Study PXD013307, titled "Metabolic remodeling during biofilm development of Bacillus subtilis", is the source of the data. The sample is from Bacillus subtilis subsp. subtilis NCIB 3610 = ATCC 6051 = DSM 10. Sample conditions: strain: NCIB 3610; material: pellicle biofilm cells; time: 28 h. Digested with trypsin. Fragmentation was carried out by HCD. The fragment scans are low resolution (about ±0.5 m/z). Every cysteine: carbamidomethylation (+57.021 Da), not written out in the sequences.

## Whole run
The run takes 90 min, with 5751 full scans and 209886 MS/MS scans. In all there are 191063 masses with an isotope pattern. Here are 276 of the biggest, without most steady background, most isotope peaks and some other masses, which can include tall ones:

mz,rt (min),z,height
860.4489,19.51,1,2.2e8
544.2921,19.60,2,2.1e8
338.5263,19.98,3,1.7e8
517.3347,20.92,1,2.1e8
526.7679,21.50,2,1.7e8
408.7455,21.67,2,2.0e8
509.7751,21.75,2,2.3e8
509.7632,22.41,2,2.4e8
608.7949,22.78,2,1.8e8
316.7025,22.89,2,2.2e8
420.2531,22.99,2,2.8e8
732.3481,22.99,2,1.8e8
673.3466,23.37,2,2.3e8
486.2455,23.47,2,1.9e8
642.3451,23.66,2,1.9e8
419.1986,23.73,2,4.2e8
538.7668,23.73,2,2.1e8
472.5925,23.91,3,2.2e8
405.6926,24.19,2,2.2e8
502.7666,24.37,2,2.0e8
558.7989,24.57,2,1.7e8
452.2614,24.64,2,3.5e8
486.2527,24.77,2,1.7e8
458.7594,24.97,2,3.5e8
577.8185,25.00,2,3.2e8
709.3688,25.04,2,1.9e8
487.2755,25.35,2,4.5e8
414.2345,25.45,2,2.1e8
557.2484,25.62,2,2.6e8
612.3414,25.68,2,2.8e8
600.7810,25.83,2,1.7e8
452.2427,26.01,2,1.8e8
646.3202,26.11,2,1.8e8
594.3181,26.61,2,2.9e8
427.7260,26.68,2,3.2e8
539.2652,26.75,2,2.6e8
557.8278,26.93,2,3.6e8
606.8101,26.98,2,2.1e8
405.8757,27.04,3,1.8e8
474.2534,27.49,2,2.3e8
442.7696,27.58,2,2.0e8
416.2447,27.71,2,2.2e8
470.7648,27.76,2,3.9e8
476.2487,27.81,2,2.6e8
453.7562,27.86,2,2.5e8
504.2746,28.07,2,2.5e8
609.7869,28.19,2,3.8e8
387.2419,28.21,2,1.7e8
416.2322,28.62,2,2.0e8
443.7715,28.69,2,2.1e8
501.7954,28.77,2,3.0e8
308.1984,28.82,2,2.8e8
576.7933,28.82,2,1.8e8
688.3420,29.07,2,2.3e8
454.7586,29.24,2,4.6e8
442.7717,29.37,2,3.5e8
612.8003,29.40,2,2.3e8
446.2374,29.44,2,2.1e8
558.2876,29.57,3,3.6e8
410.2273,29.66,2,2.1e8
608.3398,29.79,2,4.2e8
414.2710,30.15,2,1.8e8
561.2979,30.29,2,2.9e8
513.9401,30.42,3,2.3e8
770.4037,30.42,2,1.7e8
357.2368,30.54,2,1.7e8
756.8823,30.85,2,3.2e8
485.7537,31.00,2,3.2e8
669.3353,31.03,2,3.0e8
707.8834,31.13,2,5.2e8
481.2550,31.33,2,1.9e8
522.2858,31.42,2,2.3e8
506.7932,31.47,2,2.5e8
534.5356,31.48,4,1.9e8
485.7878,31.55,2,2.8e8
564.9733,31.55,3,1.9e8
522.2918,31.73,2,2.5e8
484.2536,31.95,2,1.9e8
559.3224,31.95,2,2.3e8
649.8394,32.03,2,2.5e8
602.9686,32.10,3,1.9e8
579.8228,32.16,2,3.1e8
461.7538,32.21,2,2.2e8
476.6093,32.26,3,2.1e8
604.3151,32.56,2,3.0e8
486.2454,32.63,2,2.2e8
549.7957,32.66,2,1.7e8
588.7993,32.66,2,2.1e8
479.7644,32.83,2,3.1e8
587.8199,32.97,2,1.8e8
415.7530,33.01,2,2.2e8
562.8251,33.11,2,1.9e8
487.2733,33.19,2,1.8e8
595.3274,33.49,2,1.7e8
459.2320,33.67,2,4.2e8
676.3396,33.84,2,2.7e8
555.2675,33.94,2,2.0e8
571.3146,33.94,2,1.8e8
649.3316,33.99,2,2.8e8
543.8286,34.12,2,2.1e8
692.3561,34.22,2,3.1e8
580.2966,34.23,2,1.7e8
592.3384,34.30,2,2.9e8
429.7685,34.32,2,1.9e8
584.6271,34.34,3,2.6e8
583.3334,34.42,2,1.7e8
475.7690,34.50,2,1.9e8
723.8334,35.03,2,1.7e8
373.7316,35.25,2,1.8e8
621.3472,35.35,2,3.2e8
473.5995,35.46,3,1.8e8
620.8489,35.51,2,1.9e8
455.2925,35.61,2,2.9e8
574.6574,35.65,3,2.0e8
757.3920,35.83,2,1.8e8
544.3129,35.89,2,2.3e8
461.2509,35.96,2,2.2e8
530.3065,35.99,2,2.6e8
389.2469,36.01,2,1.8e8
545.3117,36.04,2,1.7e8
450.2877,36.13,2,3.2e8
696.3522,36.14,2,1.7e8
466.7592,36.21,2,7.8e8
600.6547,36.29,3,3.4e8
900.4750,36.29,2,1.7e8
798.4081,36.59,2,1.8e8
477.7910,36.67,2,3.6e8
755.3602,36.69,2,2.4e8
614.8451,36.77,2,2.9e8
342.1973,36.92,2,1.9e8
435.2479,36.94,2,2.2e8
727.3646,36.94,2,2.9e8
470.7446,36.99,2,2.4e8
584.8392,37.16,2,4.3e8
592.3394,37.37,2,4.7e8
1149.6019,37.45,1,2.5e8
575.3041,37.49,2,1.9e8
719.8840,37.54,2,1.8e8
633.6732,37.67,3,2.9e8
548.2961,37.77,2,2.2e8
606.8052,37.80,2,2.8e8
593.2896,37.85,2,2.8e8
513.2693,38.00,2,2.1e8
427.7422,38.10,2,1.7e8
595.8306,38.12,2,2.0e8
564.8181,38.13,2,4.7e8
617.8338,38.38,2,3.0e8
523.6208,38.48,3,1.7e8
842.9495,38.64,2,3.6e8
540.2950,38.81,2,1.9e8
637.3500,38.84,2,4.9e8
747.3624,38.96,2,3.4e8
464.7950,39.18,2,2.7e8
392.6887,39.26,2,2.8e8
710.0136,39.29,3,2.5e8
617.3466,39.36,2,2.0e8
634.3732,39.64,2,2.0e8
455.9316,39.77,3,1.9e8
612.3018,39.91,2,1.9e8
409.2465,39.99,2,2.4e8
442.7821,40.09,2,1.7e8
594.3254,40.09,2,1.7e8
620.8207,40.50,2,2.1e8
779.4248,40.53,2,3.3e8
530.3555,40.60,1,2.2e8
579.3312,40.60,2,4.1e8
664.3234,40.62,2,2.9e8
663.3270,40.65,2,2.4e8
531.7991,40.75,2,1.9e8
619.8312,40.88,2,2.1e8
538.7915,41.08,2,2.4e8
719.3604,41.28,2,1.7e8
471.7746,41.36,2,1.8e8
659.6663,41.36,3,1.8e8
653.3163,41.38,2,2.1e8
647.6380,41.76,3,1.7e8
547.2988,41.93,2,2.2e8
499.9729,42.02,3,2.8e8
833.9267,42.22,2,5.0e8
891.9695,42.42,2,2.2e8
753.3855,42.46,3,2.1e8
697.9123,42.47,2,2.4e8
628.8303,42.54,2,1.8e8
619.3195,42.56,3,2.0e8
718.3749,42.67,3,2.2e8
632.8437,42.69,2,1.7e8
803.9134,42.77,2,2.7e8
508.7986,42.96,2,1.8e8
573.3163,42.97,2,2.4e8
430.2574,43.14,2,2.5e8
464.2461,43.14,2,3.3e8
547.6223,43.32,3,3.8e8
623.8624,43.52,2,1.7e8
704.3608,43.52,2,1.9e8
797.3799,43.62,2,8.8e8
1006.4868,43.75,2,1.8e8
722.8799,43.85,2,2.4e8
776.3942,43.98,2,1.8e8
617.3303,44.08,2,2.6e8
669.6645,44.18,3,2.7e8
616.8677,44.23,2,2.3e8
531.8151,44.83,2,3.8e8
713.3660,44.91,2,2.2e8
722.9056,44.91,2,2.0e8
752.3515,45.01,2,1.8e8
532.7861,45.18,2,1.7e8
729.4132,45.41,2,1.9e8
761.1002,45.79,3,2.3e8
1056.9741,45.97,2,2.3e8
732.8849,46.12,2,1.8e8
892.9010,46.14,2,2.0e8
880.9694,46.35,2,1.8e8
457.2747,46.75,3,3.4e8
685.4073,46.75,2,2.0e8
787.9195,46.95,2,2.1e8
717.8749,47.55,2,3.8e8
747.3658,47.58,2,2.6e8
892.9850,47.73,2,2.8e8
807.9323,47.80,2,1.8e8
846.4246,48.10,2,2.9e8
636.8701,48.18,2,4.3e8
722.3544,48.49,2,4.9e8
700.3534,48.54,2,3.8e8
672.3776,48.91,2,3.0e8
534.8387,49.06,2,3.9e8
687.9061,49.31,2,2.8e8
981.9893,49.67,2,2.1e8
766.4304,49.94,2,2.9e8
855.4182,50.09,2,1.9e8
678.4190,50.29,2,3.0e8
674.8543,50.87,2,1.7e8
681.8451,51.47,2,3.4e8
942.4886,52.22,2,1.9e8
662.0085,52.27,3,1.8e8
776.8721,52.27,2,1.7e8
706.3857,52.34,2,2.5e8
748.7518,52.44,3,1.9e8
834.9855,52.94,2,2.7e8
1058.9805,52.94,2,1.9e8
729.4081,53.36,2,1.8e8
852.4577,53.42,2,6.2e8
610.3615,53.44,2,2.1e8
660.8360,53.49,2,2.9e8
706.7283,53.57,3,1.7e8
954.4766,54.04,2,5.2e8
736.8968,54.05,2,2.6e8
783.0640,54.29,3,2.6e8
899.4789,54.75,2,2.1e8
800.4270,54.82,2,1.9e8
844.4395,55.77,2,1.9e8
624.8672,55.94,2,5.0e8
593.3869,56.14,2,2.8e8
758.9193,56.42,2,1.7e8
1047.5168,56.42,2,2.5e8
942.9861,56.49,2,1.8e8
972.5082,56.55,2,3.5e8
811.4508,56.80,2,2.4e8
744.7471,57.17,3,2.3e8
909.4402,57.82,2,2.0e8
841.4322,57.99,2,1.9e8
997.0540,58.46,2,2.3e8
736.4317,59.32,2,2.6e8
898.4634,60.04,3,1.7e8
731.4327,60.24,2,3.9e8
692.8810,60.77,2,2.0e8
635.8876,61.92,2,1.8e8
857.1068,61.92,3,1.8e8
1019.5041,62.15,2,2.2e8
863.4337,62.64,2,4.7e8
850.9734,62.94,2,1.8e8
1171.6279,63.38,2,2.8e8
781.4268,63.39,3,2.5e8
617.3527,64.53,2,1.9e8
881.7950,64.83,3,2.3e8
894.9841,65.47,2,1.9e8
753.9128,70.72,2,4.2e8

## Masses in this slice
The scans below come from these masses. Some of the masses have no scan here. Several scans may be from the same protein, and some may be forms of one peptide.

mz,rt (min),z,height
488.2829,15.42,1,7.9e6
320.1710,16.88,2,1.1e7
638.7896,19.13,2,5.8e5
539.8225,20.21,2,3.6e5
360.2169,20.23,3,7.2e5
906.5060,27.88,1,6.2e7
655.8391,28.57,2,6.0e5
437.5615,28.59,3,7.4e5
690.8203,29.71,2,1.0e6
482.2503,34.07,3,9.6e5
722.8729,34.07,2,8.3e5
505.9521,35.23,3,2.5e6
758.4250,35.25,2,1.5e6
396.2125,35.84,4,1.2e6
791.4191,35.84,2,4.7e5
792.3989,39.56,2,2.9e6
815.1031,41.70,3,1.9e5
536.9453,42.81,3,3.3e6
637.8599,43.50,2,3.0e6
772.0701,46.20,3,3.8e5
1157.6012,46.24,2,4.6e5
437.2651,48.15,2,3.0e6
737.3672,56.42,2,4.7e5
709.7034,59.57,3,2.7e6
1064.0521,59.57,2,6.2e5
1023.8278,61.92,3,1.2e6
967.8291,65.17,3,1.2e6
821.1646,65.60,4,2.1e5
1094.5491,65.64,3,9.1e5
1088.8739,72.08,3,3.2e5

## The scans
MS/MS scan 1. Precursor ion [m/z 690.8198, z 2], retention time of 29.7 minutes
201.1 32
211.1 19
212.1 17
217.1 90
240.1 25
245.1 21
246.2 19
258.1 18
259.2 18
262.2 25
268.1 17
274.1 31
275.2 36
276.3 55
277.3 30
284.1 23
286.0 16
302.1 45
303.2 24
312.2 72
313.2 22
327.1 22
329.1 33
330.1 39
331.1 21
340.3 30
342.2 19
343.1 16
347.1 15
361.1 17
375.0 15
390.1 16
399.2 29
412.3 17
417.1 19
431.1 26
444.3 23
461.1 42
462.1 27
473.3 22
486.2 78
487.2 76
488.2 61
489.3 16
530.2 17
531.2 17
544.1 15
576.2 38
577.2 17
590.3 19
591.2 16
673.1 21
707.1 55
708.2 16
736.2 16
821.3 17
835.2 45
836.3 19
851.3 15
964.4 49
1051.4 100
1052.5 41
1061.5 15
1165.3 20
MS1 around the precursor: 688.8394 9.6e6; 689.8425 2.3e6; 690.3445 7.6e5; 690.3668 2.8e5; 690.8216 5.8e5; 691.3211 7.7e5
Peak identities: y3 = 347.1, y4 = 461.1, y5 = 576.2, y6 = 707.1, y7 = 835.2, y8 = 964.4, y9 = 1051.4, b2 = 217.1, b3 = 330.1, b4 = 417.1, y4-NH3 = 444.3, b3-H2O = 312.2, b4-H2O = 399.2, a3 = 302.1, y5 isotope = 577.2, y6 isotope = 708.2, y7 isotope = 836.3, y9 isotope = 1052.5
Top candidate: DTLSEQMDNTVK
Confidence: 99%
Source protein: Polyketide biosynthesis protein PksE (pksE, O34787)

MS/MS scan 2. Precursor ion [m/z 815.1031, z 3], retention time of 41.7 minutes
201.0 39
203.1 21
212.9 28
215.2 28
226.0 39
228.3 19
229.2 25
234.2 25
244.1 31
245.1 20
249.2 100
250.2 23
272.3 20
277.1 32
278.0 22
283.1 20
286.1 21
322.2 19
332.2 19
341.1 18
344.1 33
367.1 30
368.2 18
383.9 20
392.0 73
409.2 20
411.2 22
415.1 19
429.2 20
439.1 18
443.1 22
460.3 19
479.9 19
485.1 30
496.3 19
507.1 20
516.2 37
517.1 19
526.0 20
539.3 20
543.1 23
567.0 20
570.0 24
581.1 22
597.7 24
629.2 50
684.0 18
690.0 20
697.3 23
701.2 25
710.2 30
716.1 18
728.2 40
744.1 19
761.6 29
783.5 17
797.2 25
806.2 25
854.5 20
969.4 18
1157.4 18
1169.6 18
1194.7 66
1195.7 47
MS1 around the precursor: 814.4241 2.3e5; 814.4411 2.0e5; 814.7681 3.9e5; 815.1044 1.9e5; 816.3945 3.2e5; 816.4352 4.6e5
Peak identities: y4 = 429.2, y4^2+ = 215.2, y5 = 516.2, y6 = 629.2, y7 = 728.2, y11 = 1194.7, y11^2+ = 597.7, b2 = 277.1, b3 = 392.0, y4-H2O = 411.2, b6-H2O = 701.2, a2 = 249.2, y9 or y18^2+ = 969.4, y11 isotope = 1195.7
Top candidate: LYDIDVANENTPQQIVISGPKK picked at isotope +1
Confidence: 90%
Source protein: Polyketide biosynthesis protein PksE (pksE, O34787)

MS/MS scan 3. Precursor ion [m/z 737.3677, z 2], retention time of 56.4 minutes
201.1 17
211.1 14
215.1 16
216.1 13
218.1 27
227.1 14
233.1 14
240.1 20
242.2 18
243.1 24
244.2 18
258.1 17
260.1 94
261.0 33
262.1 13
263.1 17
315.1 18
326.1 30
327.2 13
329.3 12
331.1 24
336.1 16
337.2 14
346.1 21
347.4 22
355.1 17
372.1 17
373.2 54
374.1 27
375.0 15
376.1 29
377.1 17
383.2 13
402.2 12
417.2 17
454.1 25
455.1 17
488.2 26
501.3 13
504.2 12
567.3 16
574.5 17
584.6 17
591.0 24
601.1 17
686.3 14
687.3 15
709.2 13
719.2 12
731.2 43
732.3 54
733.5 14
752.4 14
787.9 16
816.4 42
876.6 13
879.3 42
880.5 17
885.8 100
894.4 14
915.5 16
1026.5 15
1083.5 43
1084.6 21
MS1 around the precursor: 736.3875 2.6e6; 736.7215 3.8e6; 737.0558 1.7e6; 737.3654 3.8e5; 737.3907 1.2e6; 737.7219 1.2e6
Peak identities: y8 = 732.3, y9 = 879.3, y10 = 1026.5, y11 = 1083.5, y2-H2O = 242.2, y2-NH3 = 243.1, a6 = 567.3, b3 or y2 = 260.1, y8 isotope = 733.5, y9 isotope = 880.5, y11 isotope = 1084.6
Top candidate: AGMMGFFGTGGLSLK
Confidence: 99%
Source protein: Polyketide biosynthesis protein PksE (pksE, O34787)

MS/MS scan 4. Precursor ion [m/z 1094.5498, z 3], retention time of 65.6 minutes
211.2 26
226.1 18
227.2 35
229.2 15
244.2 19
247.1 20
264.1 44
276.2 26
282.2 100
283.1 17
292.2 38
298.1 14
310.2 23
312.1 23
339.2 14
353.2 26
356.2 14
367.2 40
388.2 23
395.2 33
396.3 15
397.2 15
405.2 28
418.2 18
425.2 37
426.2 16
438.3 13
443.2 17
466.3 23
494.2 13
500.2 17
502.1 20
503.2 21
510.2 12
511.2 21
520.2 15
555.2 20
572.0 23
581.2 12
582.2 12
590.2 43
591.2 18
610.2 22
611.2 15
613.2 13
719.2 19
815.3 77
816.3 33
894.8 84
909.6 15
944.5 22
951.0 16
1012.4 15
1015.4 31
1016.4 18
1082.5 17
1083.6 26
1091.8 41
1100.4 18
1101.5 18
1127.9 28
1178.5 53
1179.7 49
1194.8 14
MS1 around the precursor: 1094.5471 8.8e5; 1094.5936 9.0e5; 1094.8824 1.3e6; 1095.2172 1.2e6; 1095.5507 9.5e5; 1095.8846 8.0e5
Peak identities: y3 = 418.2, y4 = 555.2, y6 = 815.3, y7 = 944.5, y8 = 1015.4, y9 = 1178.5, y15^2+ = 894.8, y16^2+ = 951.0, y19^2+ = 1091.8, b2 = 292.2, b3 = 405.2, b4 = 520.2, b9 = 1100.4, b3-NH3 = 388.2, b4-H2O = 502.1, b4-NH3 = 503.2, b8-NH3 = 1012.4, a2 = 264.1, b9-H2O or y19-H2O^2+ = 1082.5, y6 isotope = 816.3, y8 isotope = 1016.4, y9 isotope = 1179.7
Top candidate: QYIDSFQFAPLAIPVISNVYAEPYHQDR
Confidence: 90%
Source protein: Polyketide biosynthesis protein PksE (pksE, O34787)

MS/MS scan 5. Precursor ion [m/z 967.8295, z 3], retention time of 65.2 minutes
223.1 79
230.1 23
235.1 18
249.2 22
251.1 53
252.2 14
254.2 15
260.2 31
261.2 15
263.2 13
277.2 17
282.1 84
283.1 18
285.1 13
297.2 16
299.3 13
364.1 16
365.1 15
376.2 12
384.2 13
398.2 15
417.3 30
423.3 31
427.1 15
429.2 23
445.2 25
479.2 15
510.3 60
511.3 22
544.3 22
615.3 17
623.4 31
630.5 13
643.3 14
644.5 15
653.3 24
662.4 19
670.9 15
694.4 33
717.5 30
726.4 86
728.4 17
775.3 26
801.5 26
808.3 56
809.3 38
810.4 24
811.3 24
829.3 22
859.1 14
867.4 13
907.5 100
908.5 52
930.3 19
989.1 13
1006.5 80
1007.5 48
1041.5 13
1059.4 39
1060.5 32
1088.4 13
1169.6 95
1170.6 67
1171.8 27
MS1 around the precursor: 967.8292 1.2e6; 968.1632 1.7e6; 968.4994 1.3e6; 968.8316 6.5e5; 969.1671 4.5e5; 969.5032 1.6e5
Peak identities: y2 = 260.2, y3 = 423.3, y4 = 510.3, y5 = 623.4, y6 = 694.4, y7 = 808.3, y8 = 907.5, y9 = 1006.5, y10 = 1169.6, b2 = 251.1, b3 = 364.1, b4 = 479.2, b7 = 829.3, b8 = 930.3, b9 = 1059.4, b11^2+ = 662.4, b9-H2O = 1041.5, b17-H2O^2+ = 989.1, a2 = 223.1, b12^2+ or y13^2+ = 726.4, y4 isotope = 511.3, y8 isotope = 908.5, y9 isotope = 1007.5, b9 isotope = 1060.5, y10 isotope = 1170.6
Top candidate: SYLDVNHTEYTQPALYVVNALSYLK
Confidence: 99%
Source protein: Polyketide biosynthesis protein PksE (pksE, O34787)

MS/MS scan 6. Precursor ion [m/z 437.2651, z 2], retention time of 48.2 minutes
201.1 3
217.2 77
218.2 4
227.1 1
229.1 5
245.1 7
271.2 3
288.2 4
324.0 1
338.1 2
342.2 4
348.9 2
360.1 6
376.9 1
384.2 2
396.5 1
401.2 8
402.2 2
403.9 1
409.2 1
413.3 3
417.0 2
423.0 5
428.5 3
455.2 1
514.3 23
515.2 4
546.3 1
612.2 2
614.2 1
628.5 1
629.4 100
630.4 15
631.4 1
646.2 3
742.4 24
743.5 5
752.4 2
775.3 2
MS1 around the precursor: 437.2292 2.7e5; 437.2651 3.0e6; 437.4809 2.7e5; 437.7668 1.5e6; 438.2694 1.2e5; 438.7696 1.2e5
Peak identities: y2 = 288.2, y3 = 401.2, y4 = 514.3, y5 = 629.4, y6 = 742.4, b2 = 245.1, b3 = 360.1, y2-NH3 = 271.2, b3-H2O = 342.2, a2 = 217.2, y3 isotope = 402.2, y4 isotope = 515.2, y5 isotope = 630.4, y6 isotope = 743.5
Top candidate: MIDLLLR
Confidence: 99%
Source protein: Polyketide biosynthesis protein PksE (pksE, O34787)

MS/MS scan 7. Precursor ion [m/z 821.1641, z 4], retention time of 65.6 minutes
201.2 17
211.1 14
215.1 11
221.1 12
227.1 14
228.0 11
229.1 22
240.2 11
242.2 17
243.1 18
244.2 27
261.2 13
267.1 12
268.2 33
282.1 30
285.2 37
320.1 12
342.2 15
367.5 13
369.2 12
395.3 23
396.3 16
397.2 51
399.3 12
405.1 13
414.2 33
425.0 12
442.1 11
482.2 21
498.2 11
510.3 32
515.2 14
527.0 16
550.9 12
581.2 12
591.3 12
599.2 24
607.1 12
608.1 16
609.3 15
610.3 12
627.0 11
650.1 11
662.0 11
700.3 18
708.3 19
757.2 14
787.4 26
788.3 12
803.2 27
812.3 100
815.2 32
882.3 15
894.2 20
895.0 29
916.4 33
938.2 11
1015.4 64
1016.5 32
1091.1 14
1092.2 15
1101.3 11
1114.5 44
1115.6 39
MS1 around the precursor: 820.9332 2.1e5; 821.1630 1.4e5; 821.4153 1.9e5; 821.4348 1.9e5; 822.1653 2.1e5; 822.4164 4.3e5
Same neutral mass as scan 4, at another charge and at about the same time. Shared peaks include that scan's b3, y6 and y8.
Peak identities: y6 = 815.2, y8 = 1015.4, b3 = 405.1, b7 = 882.3, y5-H2O = 700.3, y8 isotope = 1016.5
Top candidate: QYIDSFQFAPLAIPVISNVYAEPYHQDR
Confidence: 90%
Source protein: Polyketide biosynthesis protein PksE (pksE, O34787)

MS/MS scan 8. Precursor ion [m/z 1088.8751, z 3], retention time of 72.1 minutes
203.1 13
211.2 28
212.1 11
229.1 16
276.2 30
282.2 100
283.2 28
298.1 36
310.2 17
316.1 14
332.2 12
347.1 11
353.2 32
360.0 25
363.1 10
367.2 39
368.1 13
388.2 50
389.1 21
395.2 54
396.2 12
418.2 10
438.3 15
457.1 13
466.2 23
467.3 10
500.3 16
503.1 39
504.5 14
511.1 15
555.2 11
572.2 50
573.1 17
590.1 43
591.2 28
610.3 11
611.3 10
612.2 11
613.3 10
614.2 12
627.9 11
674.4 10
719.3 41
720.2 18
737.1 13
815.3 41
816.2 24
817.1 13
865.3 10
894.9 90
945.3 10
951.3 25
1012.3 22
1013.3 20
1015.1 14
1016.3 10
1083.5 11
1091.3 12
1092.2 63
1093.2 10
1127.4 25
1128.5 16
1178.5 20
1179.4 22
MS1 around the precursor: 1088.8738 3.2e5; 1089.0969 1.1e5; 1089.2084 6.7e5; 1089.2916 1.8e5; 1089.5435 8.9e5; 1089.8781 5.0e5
Against scan 7, the neutral mass is about 17.02 Da lighter. Recurring here: scan 7's y6. Moved by the same mass: scan 7's b3 to 388.2, b7 to 865.3.
Peak identities: y3 = 418.2, y4 = 555.2, y6 = 815.3, y9 = 1178.5, y15^2+ = 894.9, b3 = 388.2, b4 = 503.1, b5 = 590.1, b7 = 865.3, b8 = 1012.3, b5-H2O = 572.2, b6-H2O = 719.3, y6 isotope = 816.2
Top candidate: (pyro)-QYIDSFQFAPLAIPVISNVYAEPYHQDR
Confidence: 99%
Source protein: Polyketide biosynthesis protein PksE (pksE, O34787)

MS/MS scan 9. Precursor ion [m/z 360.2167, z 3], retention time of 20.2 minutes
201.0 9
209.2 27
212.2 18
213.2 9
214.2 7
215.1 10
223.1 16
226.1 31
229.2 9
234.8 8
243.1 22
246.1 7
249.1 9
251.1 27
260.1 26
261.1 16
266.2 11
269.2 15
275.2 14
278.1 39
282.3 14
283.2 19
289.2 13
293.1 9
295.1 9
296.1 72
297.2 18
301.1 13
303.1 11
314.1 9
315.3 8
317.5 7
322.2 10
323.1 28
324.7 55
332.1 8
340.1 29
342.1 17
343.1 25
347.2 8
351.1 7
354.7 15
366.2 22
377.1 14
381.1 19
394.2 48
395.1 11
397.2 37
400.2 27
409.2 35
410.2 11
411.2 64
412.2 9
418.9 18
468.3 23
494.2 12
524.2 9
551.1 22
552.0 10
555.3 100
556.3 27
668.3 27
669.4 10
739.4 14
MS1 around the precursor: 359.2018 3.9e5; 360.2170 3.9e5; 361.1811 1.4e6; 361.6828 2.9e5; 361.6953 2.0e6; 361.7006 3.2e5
Peak identities: y2 = 260.1, y3 = 397.2, y4 = 468.3, y4^2+ = 234.8, y5 = 555.3, y5^2+ = 278.1, y6 = 668.3, y7 = 739.4, y8^2+ = 418.9, y9^3+ = 317.5, b2 = 243.1, b3 = 340.1, b4 = 411.2, b5 = 524.2, b2-NH3 = 226.1, b3-H2O = 322.2, b3-NH3 = 323.1, b4-NH3 = 394.2, a2 = 215.1, b4-NH3 isotope = 395.1, b4 isotope = 412.2, y5 isotope = 556.3, y6 isotope = 669.4
Top candidate: KNPAISAHLK
Confidence: 99%
Source protein: Polyketide biosynthesis protein PksE (pksE, O34787)

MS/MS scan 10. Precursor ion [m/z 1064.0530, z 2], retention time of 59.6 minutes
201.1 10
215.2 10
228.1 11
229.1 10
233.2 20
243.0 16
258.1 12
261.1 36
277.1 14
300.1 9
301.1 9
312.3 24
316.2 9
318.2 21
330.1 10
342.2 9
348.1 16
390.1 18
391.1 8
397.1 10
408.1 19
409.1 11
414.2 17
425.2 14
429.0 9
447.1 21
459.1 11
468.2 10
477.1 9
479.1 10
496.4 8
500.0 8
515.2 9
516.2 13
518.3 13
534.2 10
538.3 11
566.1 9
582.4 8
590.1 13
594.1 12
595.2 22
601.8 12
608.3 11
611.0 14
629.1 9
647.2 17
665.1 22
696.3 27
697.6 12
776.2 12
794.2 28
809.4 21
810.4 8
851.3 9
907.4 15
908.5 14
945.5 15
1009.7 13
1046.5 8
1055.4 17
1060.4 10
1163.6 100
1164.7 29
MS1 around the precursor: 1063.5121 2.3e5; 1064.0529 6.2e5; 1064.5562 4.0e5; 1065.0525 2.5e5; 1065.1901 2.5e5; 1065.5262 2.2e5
Peak identities: y2 = 312.3, y3 = 425.2, y4 = 538.3, y5 = 595.2, y6 = 696.3, y7 = 809.4, y8 = 908.5, y11 = 1163.6, y11^2+ = 582.4, y12^2+ = 611.0, b4 = 447.1, b5 = 594.1, b6 = 665.1, b7 = 794.2, b8 = 907.4, y3-NH3 = 408.1, b6-H2O = 647.2, b7-H2O = 776.2, a5 = 566.1, y7 isotope = 810.4, y11 isotope = 1164.7
Top candidate: GEMEFAEIGPGTVLTGLIHR
Confidence: 99%
Source protein: Polyketide biosynthesis protein PksE (pksE, O34787)

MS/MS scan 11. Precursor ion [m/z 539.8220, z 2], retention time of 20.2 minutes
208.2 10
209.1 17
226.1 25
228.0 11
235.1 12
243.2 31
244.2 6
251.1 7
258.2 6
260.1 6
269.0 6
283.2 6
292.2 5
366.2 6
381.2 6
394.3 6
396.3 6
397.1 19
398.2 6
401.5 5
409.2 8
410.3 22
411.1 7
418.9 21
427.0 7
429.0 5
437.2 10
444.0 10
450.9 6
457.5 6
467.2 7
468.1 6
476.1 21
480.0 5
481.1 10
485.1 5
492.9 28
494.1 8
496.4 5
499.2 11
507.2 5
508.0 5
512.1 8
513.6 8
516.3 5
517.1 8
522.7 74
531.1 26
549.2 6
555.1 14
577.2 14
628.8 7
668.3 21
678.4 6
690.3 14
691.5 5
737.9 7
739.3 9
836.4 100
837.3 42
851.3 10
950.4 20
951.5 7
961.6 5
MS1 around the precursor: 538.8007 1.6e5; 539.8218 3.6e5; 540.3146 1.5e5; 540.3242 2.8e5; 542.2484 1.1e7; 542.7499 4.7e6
The same neutral mass as scan 9, at another charge and at about the same time. The peaks in common include that scan's b2, b4, y2, y3, y5, y6, y7 and y8^2+.
Peak identities: y2 = 260.1, y3 = 397.1, y5 = 555.1, y6 = 668.3, y7 = 739.3, y8 = 836.4, y8^2+ = 418.9, y9 = 950.4, b2 = 243.2, b4 = 411.1, b2-NH3 = 226.1, b5-NH3 = 507.2, y3 isotope = 398.2, y8 isotope = 837.3, y9 isotope = 951.5
Top candidate: KNPAISAHLK
Confidence: 99%
Source protein: Polyketide biosynthesis protein PksE (pksE, O34787)

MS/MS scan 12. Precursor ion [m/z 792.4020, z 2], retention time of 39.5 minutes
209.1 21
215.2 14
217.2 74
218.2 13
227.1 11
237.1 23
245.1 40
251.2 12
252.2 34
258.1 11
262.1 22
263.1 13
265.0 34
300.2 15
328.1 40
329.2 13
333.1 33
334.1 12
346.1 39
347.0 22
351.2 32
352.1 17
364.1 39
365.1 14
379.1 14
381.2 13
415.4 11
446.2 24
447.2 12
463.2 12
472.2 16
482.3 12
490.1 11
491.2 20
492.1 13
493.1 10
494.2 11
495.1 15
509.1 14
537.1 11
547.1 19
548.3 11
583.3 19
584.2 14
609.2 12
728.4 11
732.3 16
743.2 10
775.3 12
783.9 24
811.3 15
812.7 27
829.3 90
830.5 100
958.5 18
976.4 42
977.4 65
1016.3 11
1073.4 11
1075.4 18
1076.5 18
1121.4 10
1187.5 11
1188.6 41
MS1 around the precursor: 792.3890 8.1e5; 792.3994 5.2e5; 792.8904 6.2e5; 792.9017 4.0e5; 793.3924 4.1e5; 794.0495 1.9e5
Peak identities: y4 = 490.1, y5 = 547.1, y7 = 732.3, y8 = 829.3, y8^2+ = 415.4, y9 = 976.4, y10 = 1075.4, b2 = 245.1, b3 = 346.1, b4 = 509.1, y2-NH3 = 258.1, y8-H2O = 811.3, b2-H2O = 227.1, b3-H2O = 328.1, b4-H2O = 491.2, a2 = 217.2
Top candidate: MITYVFPGQGSQQK
Confidence: 99%
Source protein: Polyketide biosynthesis protein PksE (pksE, O34787)

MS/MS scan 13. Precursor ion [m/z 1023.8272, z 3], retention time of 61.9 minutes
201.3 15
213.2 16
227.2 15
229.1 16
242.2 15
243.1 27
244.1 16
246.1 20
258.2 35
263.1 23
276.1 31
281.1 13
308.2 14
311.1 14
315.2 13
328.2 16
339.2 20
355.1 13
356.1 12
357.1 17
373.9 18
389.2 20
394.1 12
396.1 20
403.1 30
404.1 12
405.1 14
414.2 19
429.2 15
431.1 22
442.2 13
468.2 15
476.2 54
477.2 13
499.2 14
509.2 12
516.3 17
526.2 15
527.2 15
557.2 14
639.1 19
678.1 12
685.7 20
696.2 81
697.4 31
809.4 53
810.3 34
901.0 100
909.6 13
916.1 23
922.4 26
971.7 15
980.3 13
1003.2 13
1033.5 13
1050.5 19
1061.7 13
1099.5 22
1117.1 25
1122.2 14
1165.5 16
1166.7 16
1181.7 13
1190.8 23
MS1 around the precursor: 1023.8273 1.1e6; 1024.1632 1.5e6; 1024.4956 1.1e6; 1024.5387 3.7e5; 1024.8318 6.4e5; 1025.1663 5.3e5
Peak identities: y2 = 276.1, y3 = 389.2, y4 = 476.2, y5 = 639.1, y6 = 696.2, y7 = 809.4, y8 = 922.4, y9 = 1050.5, y10 = 1165.5, y16^2+ = 916.1, y17^2+ = 980.3, y18^2+ = 1061.7, b3 = 246.1, b4 = 373.9, b5 = 431.1, y9-NH3 = 1033.5, b4-NH3 = 357.1, b5-NH3 = 414.2, b6-NH3 = 527.2, b20-H2O^2+ = 1122.2, a5 = 403.1, b6-H2O or y9^2+ = 526.2, y4 isotope = 477.2, y6 isotope = 697.4, y7 isotope = 810.3
Top candidate: GMGQGLFEQYQHLTDQADQILGYSIEK
Confidence: 99%
Source protein: Polyketide biosynthesis protein PksE (pksE, O34787)

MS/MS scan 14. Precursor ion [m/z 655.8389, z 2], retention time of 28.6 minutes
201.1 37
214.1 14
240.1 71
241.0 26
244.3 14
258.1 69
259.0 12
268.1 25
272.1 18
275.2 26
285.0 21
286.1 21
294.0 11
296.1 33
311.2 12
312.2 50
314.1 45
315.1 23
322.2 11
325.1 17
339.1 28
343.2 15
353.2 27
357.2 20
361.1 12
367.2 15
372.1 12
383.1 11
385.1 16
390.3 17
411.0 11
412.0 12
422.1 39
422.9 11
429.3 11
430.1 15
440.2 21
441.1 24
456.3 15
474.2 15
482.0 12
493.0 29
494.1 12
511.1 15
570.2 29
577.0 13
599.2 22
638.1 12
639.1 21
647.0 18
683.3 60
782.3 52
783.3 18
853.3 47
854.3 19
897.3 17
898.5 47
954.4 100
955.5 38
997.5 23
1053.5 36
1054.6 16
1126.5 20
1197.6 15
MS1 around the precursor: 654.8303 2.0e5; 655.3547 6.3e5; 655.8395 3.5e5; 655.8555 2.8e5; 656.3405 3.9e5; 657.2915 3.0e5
Peak identities: y2 = 312.2, y4 = 570.2, y5 = 683.3, y6 = 782.3, y7 = 853.3, y8 = 954.4, y9 = 1053.5, b2 = 258.1, b3 = 357.2, y2-H2O = 294.0, b2-H2O = 240.1, b3-H2O = 339.1, b4-H2O = 440.2, b5-H2O = 511.1, a4 = 430.1, y3 or b4-NH3 = 441.1, precursor-H2O^2+ = 647.0, y6 isotope = 783.3, y7 isotope = 854.3, y8 isotope = 955.5, y9 isotope = 1054.6
Top candidate: EQVTAVLEEHR
Confidence: 99%
Source protein: Polyketide biosynthesis protein PksE (pksE, O34787)

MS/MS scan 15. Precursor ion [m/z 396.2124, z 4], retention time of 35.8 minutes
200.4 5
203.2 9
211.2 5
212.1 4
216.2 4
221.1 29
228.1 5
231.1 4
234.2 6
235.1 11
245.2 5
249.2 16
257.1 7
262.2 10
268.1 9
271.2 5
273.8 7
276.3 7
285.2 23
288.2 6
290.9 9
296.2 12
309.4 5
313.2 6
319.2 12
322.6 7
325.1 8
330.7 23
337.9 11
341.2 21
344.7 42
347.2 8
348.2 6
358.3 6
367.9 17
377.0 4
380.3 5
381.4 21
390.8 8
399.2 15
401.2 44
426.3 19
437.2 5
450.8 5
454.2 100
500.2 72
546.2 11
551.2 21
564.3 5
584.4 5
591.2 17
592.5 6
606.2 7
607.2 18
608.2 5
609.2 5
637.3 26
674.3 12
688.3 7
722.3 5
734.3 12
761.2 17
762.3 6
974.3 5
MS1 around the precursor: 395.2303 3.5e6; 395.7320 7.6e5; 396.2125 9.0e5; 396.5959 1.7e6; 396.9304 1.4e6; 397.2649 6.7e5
Peak identities: y2 = 262.2, y3 = 399.2, y4 = 546.2, y6 = 674.3, y6^2+ = 337.9, y7 = 761.2, y7^2+ = 381.4, y9 = 974.3, b6 = 722.3, y7 isotope = 762.3
Top candidate: LFHPLNVSGAFHSR
Confidence: 90%
Source protein: Polyketide biosynthesis protein PksE (pksE, O34787)

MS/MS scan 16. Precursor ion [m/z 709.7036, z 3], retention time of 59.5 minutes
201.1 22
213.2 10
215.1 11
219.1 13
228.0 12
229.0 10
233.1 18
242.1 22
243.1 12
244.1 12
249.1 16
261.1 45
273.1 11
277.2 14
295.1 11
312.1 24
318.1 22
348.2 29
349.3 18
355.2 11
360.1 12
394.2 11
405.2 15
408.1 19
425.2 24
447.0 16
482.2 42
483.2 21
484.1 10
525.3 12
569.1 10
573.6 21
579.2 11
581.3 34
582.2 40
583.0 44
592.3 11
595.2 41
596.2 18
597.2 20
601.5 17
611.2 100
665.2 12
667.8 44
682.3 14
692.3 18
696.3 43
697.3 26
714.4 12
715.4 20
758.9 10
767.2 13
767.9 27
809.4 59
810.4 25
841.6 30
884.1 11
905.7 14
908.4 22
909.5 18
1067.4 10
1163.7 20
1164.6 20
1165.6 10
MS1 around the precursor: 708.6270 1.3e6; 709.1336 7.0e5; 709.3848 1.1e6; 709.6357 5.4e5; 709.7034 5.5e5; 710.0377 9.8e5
Same neutral mass as scan 10, in a different charge state and at about the same time. The peaks in common include scan 10's y2, y3, y5, y6, y7, y11, y11^2+ and y12^2+.
Peak identities: y2 = 312.1, y3 = 425.2, y3^2+ = 213.2, y5 = 595.2, y6 = 696.3, y7 = 809.4, y7^2+ = 405.2, y11 = 1163.7, y11^2+ = 582.2, y12^2+ = 611.2, y13^2+ = 667.8, y15^2+ = 767.9, y17^2+ = 905.7, b3 = 318.1, b4 = 447.0, b6 = 665.2, y2-NH3 = 295.1, y8 or b18^2+ = 908.4, y5 isotope = 596.2, y6 isotope = 697.3, y7 isotope = 810.4
Top candidate: GEMEFAEIGPGTVLTGLIHR
Confidence: 99%
Source protein: Polyketide biosynthesis protein PksE (pksE, O34787)

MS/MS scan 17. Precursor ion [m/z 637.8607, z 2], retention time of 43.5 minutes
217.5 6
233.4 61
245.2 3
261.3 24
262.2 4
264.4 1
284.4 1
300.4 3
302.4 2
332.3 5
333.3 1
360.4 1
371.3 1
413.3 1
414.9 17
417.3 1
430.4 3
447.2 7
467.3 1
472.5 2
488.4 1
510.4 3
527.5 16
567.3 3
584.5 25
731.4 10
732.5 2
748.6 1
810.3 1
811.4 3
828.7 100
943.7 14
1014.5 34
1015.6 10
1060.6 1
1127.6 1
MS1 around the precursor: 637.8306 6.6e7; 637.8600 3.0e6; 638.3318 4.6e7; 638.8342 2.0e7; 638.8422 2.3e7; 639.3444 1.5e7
Peak identities: no assignments
Top candidate: ITGGGMAAVIGLSK
Confidence: 60%
Alternatives: EEQKTDIVALK picked at isotope +1 - 5%
Source protein: Polyketide biosynthesis protein PksE (pksE, O34787), if the peptide is right

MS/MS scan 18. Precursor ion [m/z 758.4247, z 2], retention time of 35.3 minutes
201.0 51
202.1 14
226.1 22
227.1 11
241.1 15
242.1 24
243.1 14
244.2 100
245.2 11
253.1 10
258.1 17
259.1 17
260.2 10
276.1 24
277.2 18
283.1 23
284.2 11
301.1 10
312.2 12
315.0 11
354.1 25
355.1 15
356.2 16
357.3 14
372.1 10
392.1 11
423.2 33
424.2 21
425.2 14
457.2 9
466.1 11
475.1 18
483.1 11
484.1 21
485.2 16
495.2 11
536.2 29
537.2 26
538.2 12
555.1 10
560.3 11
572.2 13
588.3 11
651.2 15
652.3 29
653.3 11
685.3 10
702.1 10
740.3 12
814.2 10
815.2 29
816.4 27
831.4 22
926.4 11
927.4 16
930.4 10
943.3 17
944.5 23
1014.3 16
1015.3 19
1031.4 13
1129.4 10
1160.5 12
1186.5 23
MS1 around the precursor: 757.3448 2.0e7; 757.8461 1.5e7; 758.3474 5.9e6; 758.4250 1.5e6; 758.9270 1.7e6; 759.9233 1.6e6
Peak identities: y2 = 244.2, y7 = 831.4, y9 = 1031.4, y10 = 1160.5, y12^2+ = 702.1, b2 = 242.1, b3 = 356.2, b6 = 685.3, y2-H2O = 226.1, a4 = 457.2
Top candidate: IKNEAEPLTYIPK
Confidence: 99%
Source protein: Polyketide biosynthesis protein PksE (pksE, O34787)

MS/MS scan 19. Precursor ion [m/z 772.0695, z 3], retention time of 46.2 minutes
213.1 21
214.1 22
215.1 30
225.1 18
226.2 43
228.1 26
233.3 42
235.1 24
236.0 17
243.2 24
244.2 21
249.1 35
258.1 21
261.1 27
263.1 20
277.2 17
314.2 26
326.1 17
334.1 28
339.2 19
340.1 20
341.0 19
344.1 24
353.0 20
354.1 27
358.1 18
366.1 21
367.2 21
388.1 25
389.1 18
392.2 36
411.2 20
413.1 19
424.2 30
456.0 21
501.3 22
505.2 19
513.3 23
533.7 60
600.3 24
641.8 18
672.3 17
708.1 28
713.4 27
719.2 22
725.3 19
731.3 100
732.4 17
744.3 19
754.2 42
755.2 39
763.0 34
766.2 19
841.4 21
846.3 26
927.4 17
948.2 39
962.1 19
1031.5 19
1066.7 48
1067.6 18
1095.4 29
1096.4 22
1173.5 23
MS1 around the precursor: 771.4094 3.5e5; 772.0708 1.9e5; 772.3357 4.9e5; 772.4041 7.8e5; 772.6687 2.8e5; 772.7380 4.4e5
Peak identities: y4 = 388.1, y5 = 501.3, y6 = 600.3, y7 = 713.4, y8 = 841.4, y10 = 1066.7, y10^2+ = 533.7, y14^2+ = 763.0, y18^2+ = 962.1, b2 = 277.2, b3 = 392.2, b4 = 505.2, b6 = 719.2, y2-H2O = 226.2, a2 = 249.1, precursor-H2O^3+ = 766.2, y10 isotope = 1067.6
Top candidate: LYDIDVANENTPQQIVISGPK
Confidence: 99%
Source protein: Polyketide biosynthesis protein PksE (pksE, O34787)

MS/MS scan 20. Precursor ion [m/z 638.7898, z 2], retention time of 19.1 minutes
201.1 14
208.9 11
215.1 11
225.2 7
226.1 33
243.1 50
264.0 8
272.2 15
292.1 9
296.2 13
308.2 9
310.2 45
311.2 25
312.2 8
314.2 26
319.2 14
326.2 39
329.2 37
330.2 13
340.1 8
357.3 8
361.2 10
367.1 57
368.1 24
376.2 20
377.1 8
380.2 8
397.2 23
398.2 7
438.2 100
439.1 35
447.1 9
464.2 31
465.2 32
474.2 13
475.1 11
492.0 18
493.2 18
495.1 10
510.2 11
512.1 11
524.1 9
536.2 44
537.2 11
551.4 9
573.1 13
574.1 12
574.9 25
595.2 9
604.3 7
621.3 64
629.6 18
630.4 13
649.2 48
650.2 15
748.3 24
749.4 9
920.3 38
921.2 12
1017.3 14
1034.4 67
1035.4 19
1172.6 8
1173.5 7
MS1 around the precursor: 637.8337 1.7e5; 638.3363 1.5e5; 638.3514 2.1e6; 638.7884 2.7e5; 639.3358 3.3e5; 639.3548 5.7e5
Peak identities: y3 = 376.2, y4 = 536.2, y5 = 649.2, y6 = 748.3, y8 = 920.3, y9 = 1034.4, b2 = 243.1, b2-H2O = 225.2, b2-NH3 = 226.1, b3-NH3 = 340.1, b5-NH3 = 512.1, a2 = 215.1, precursor-H2O^2+ = 629.6, y4 isotope = 537.2, y5 isotope = 650.2, y6 isotope = 749.4, y8 isotope = 921.2, y9 isotope = 1035.4
Top candidate: NQNGDVICSNR
Confidence: 99%
Source protein: Polyketide biosynthesis protein PksE (pksE, O34787)

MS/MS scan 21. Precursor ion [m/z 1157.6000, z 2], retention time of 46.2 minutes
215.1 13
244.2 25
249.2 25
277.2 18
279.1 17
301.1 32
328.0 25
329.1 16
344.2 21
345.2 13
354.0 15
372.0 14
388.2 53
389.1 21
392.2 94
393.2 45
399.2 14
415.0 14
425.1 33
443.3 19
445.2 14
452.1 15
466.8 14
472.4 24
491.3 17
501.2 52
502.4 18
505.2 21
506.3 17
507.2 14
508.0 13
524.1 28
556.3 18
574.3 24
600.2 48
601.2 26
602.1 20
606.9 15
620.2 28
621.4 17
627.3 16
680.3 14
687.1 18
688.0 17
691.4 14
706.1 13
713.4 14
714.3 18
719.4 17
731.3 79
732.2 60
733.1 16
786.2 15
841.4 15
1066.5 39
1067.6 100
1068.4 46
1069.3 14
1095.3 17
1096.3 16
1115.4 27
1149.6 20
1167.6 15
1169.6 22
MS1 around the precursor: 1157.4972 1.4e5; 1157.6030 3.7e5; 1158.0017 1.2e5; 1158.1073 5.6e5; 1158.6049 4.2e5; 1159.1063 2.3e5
The same neutral mass as scan 19, in a different charge state and at about the same time. Recurring here: scan 19's b4, b6, y4, y5, y6, y7, y8 and y10.
Peak identities: y2 = 244.2, y3 = 301.1, y4 = 388.2, y5 = 501.2, y6 = 600.2, y7 = 713.4, y8 = 841.4, y10 = 1066.5, y11 = 1167.6, b2 = 277.2, b3 = 392.2, b4 = 505.2, b5 = 620.2, b6 = 719.4, y5 isotope = 502.4
Top candidate: LYDIDVANENTPQQIVISGPK
Confidence: 99%
Source protein: Polyketide biosynthesis protein PksE (pksE, O34787)

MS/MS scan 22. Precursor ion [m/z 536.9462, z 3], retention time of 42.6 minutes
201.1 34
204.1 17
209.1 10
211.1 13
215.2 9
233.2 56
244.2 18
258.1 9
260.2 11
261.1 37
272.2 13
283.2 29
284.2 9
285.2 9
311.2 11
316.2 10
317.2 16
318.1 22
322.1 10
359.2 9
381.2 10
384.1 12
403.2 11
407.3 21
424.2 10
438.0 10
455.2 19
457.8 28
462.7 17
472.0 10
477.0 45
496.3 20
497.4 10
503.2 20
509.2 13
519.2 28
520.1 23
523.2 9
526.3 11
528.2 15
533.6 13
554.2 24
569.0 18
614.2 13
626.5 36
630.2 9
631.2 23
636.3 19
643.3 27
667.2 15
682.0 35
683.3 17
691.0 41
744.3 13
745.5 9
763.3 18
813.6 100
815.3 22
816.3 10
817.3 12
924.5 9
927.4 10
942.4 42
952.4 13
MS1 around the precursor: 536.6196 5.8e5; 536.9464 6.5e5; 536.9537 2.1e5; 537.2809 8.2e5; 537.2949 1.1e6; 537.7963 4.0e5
Peak identities: y2 = 204.1, y3 = 317.2, y5 = 503.2, y6 = 631.2, y7 = 744.3, y8 = 815.3, y9 = 952.4, y9^2+ = 477.0, y11^2+ = 569.0, y12^2+ = 626.5, y13^2+ = 691.0, y13-H2O^2+ = 682.0, b2-H2O = 211.1, a2 = 201.1, y8 isotope = 816.3
Top candidate: EVEDAIHAIQGELGK
Confidence: 99%
Source protein: Polyketide biosynthesis protein PksE (pksE, O34787)

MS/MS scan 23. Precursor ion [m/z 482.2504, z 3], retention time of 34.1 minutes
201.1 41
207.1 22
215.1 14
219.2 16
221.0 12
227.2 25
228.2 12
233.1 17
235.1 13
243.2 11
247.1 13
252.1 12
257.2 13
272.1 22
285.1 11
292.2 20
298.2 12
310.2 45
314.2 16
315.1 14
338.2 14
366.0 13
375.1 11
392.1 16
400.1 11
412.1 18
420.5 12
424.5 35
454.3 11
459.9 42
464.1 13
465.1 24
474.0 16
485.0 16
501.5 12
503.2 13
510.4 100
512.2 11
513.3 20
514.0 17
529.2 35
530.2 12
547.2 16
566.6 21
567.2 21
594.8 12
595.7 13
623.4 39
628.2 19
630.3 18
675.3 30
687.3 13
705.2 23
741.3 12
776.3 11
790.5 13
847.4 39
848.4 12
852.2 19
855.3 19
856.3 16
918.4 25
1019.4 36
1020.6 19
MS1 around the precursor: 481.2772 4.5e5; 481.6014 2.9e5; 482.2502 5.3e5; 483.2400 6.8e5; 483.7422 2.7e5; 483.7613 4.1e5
Peak identities: y3 = 392.1, y4 = 529.2, y5 = 628.2, y6 = 741.3, y7 = 855.3, y8^2+ = 485.0, y9^2+ = 513.3, y10^2+ = 594.8, y11^2+ = 630.3, b3 = 257.2, y4 isotope = 530.2
Top candidate: GQAYGINLVHNMK
Confidence: 99%
Source protein: Polyketide biosynthesis protein PksE (pksE, O34787)

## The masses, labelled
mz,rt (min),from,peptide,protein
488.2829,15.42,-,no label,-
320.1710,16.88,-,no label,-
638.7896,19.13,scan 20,NQNGDVICSNR,pksE
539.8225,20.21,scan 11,KNPAISAHLK,pksE
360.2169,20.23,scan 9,KNPAISAHLK,pksE
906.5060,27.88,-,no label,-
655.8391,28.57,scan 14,EQVTAVLEEHR,pksE
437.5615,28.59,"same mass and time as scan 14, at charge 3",EQVTAVLEEHR,pksE
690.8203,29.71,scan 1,DTLSEQMDNTVK,pksE
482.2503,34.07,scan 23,GQAYGINLVHNMK,pksE
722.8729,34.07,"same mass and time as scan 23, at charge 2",GQAYGINLVHNMK,pksE
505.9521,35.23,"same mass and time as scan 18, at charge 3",IKNEAEPLTYIPK,pksE
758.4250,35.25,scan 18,IKNEAEPLTYIPK,pksE
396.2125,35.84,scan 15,LFHPLNVSGAFHSR,pksE
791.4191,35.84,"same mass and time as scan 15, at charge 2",LFHPLNVSGAFHSR,pksE
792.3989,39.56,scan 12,MITYVFPGQGSQQK,pksE
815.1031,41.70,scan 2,LYDIDVANENTPQQIVISGPKK picked at isotope +1,pksE
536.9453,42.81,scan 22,EVEDAIHAIQGELGK,pksE
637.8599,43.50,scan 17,ITGGGMAAVIGLSK (uncertain),"pksE, if the peptide is right"
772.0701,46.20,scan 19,LYDIDVANENTPQQIVISGPK,pksE
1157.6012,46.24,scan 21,LYDIDVANENTPQQIVISGPK,pksE
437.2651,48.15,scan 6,MIDLLLR,pksE
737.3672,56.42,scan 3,AGMMGFFGTGGLSLK,pksE
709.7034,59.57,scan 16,GEMEFAEIGPGTVLTGLIHR,pksE
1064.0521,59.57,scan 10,GEMEFAEIGPGTVLTGLIHR,pksE
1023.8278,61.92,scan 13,GMGQGLFEQYQHLTDQADQILGYSIEK,pksE
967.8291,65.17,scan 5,SYLDVNHTEYTQPALYVVNALSYLK,pksE
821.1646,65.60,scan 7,QYIDSFQFAPLAIPVISNVYAEPYHQDR,pksE
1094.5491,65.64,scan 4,QYIDSFQFAPLAIPVISNVYAEPYHQDR,pksE
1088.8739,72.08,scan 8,(pyro)-QYIDSFQFAPLAIPVISNVYAEPYHQDR,pksE

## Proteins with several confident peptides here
- Scans 1, 2, 3, 4, 5, 6, 7, 8, 9, 10, 11, 12, 13, 14, 15, 16, 18, 19, 20, 21, 22 and 23: 17 peptides of Polyketide biosynthesis protein PksE (pksE, O34787). These scans cover residues 1-41, 47-71, 133-165, 182-195, 206-233, 236-247, 259-301, 351-393, 401-407 and 436-446 of its 767 residues. Scan 17 may belong here too.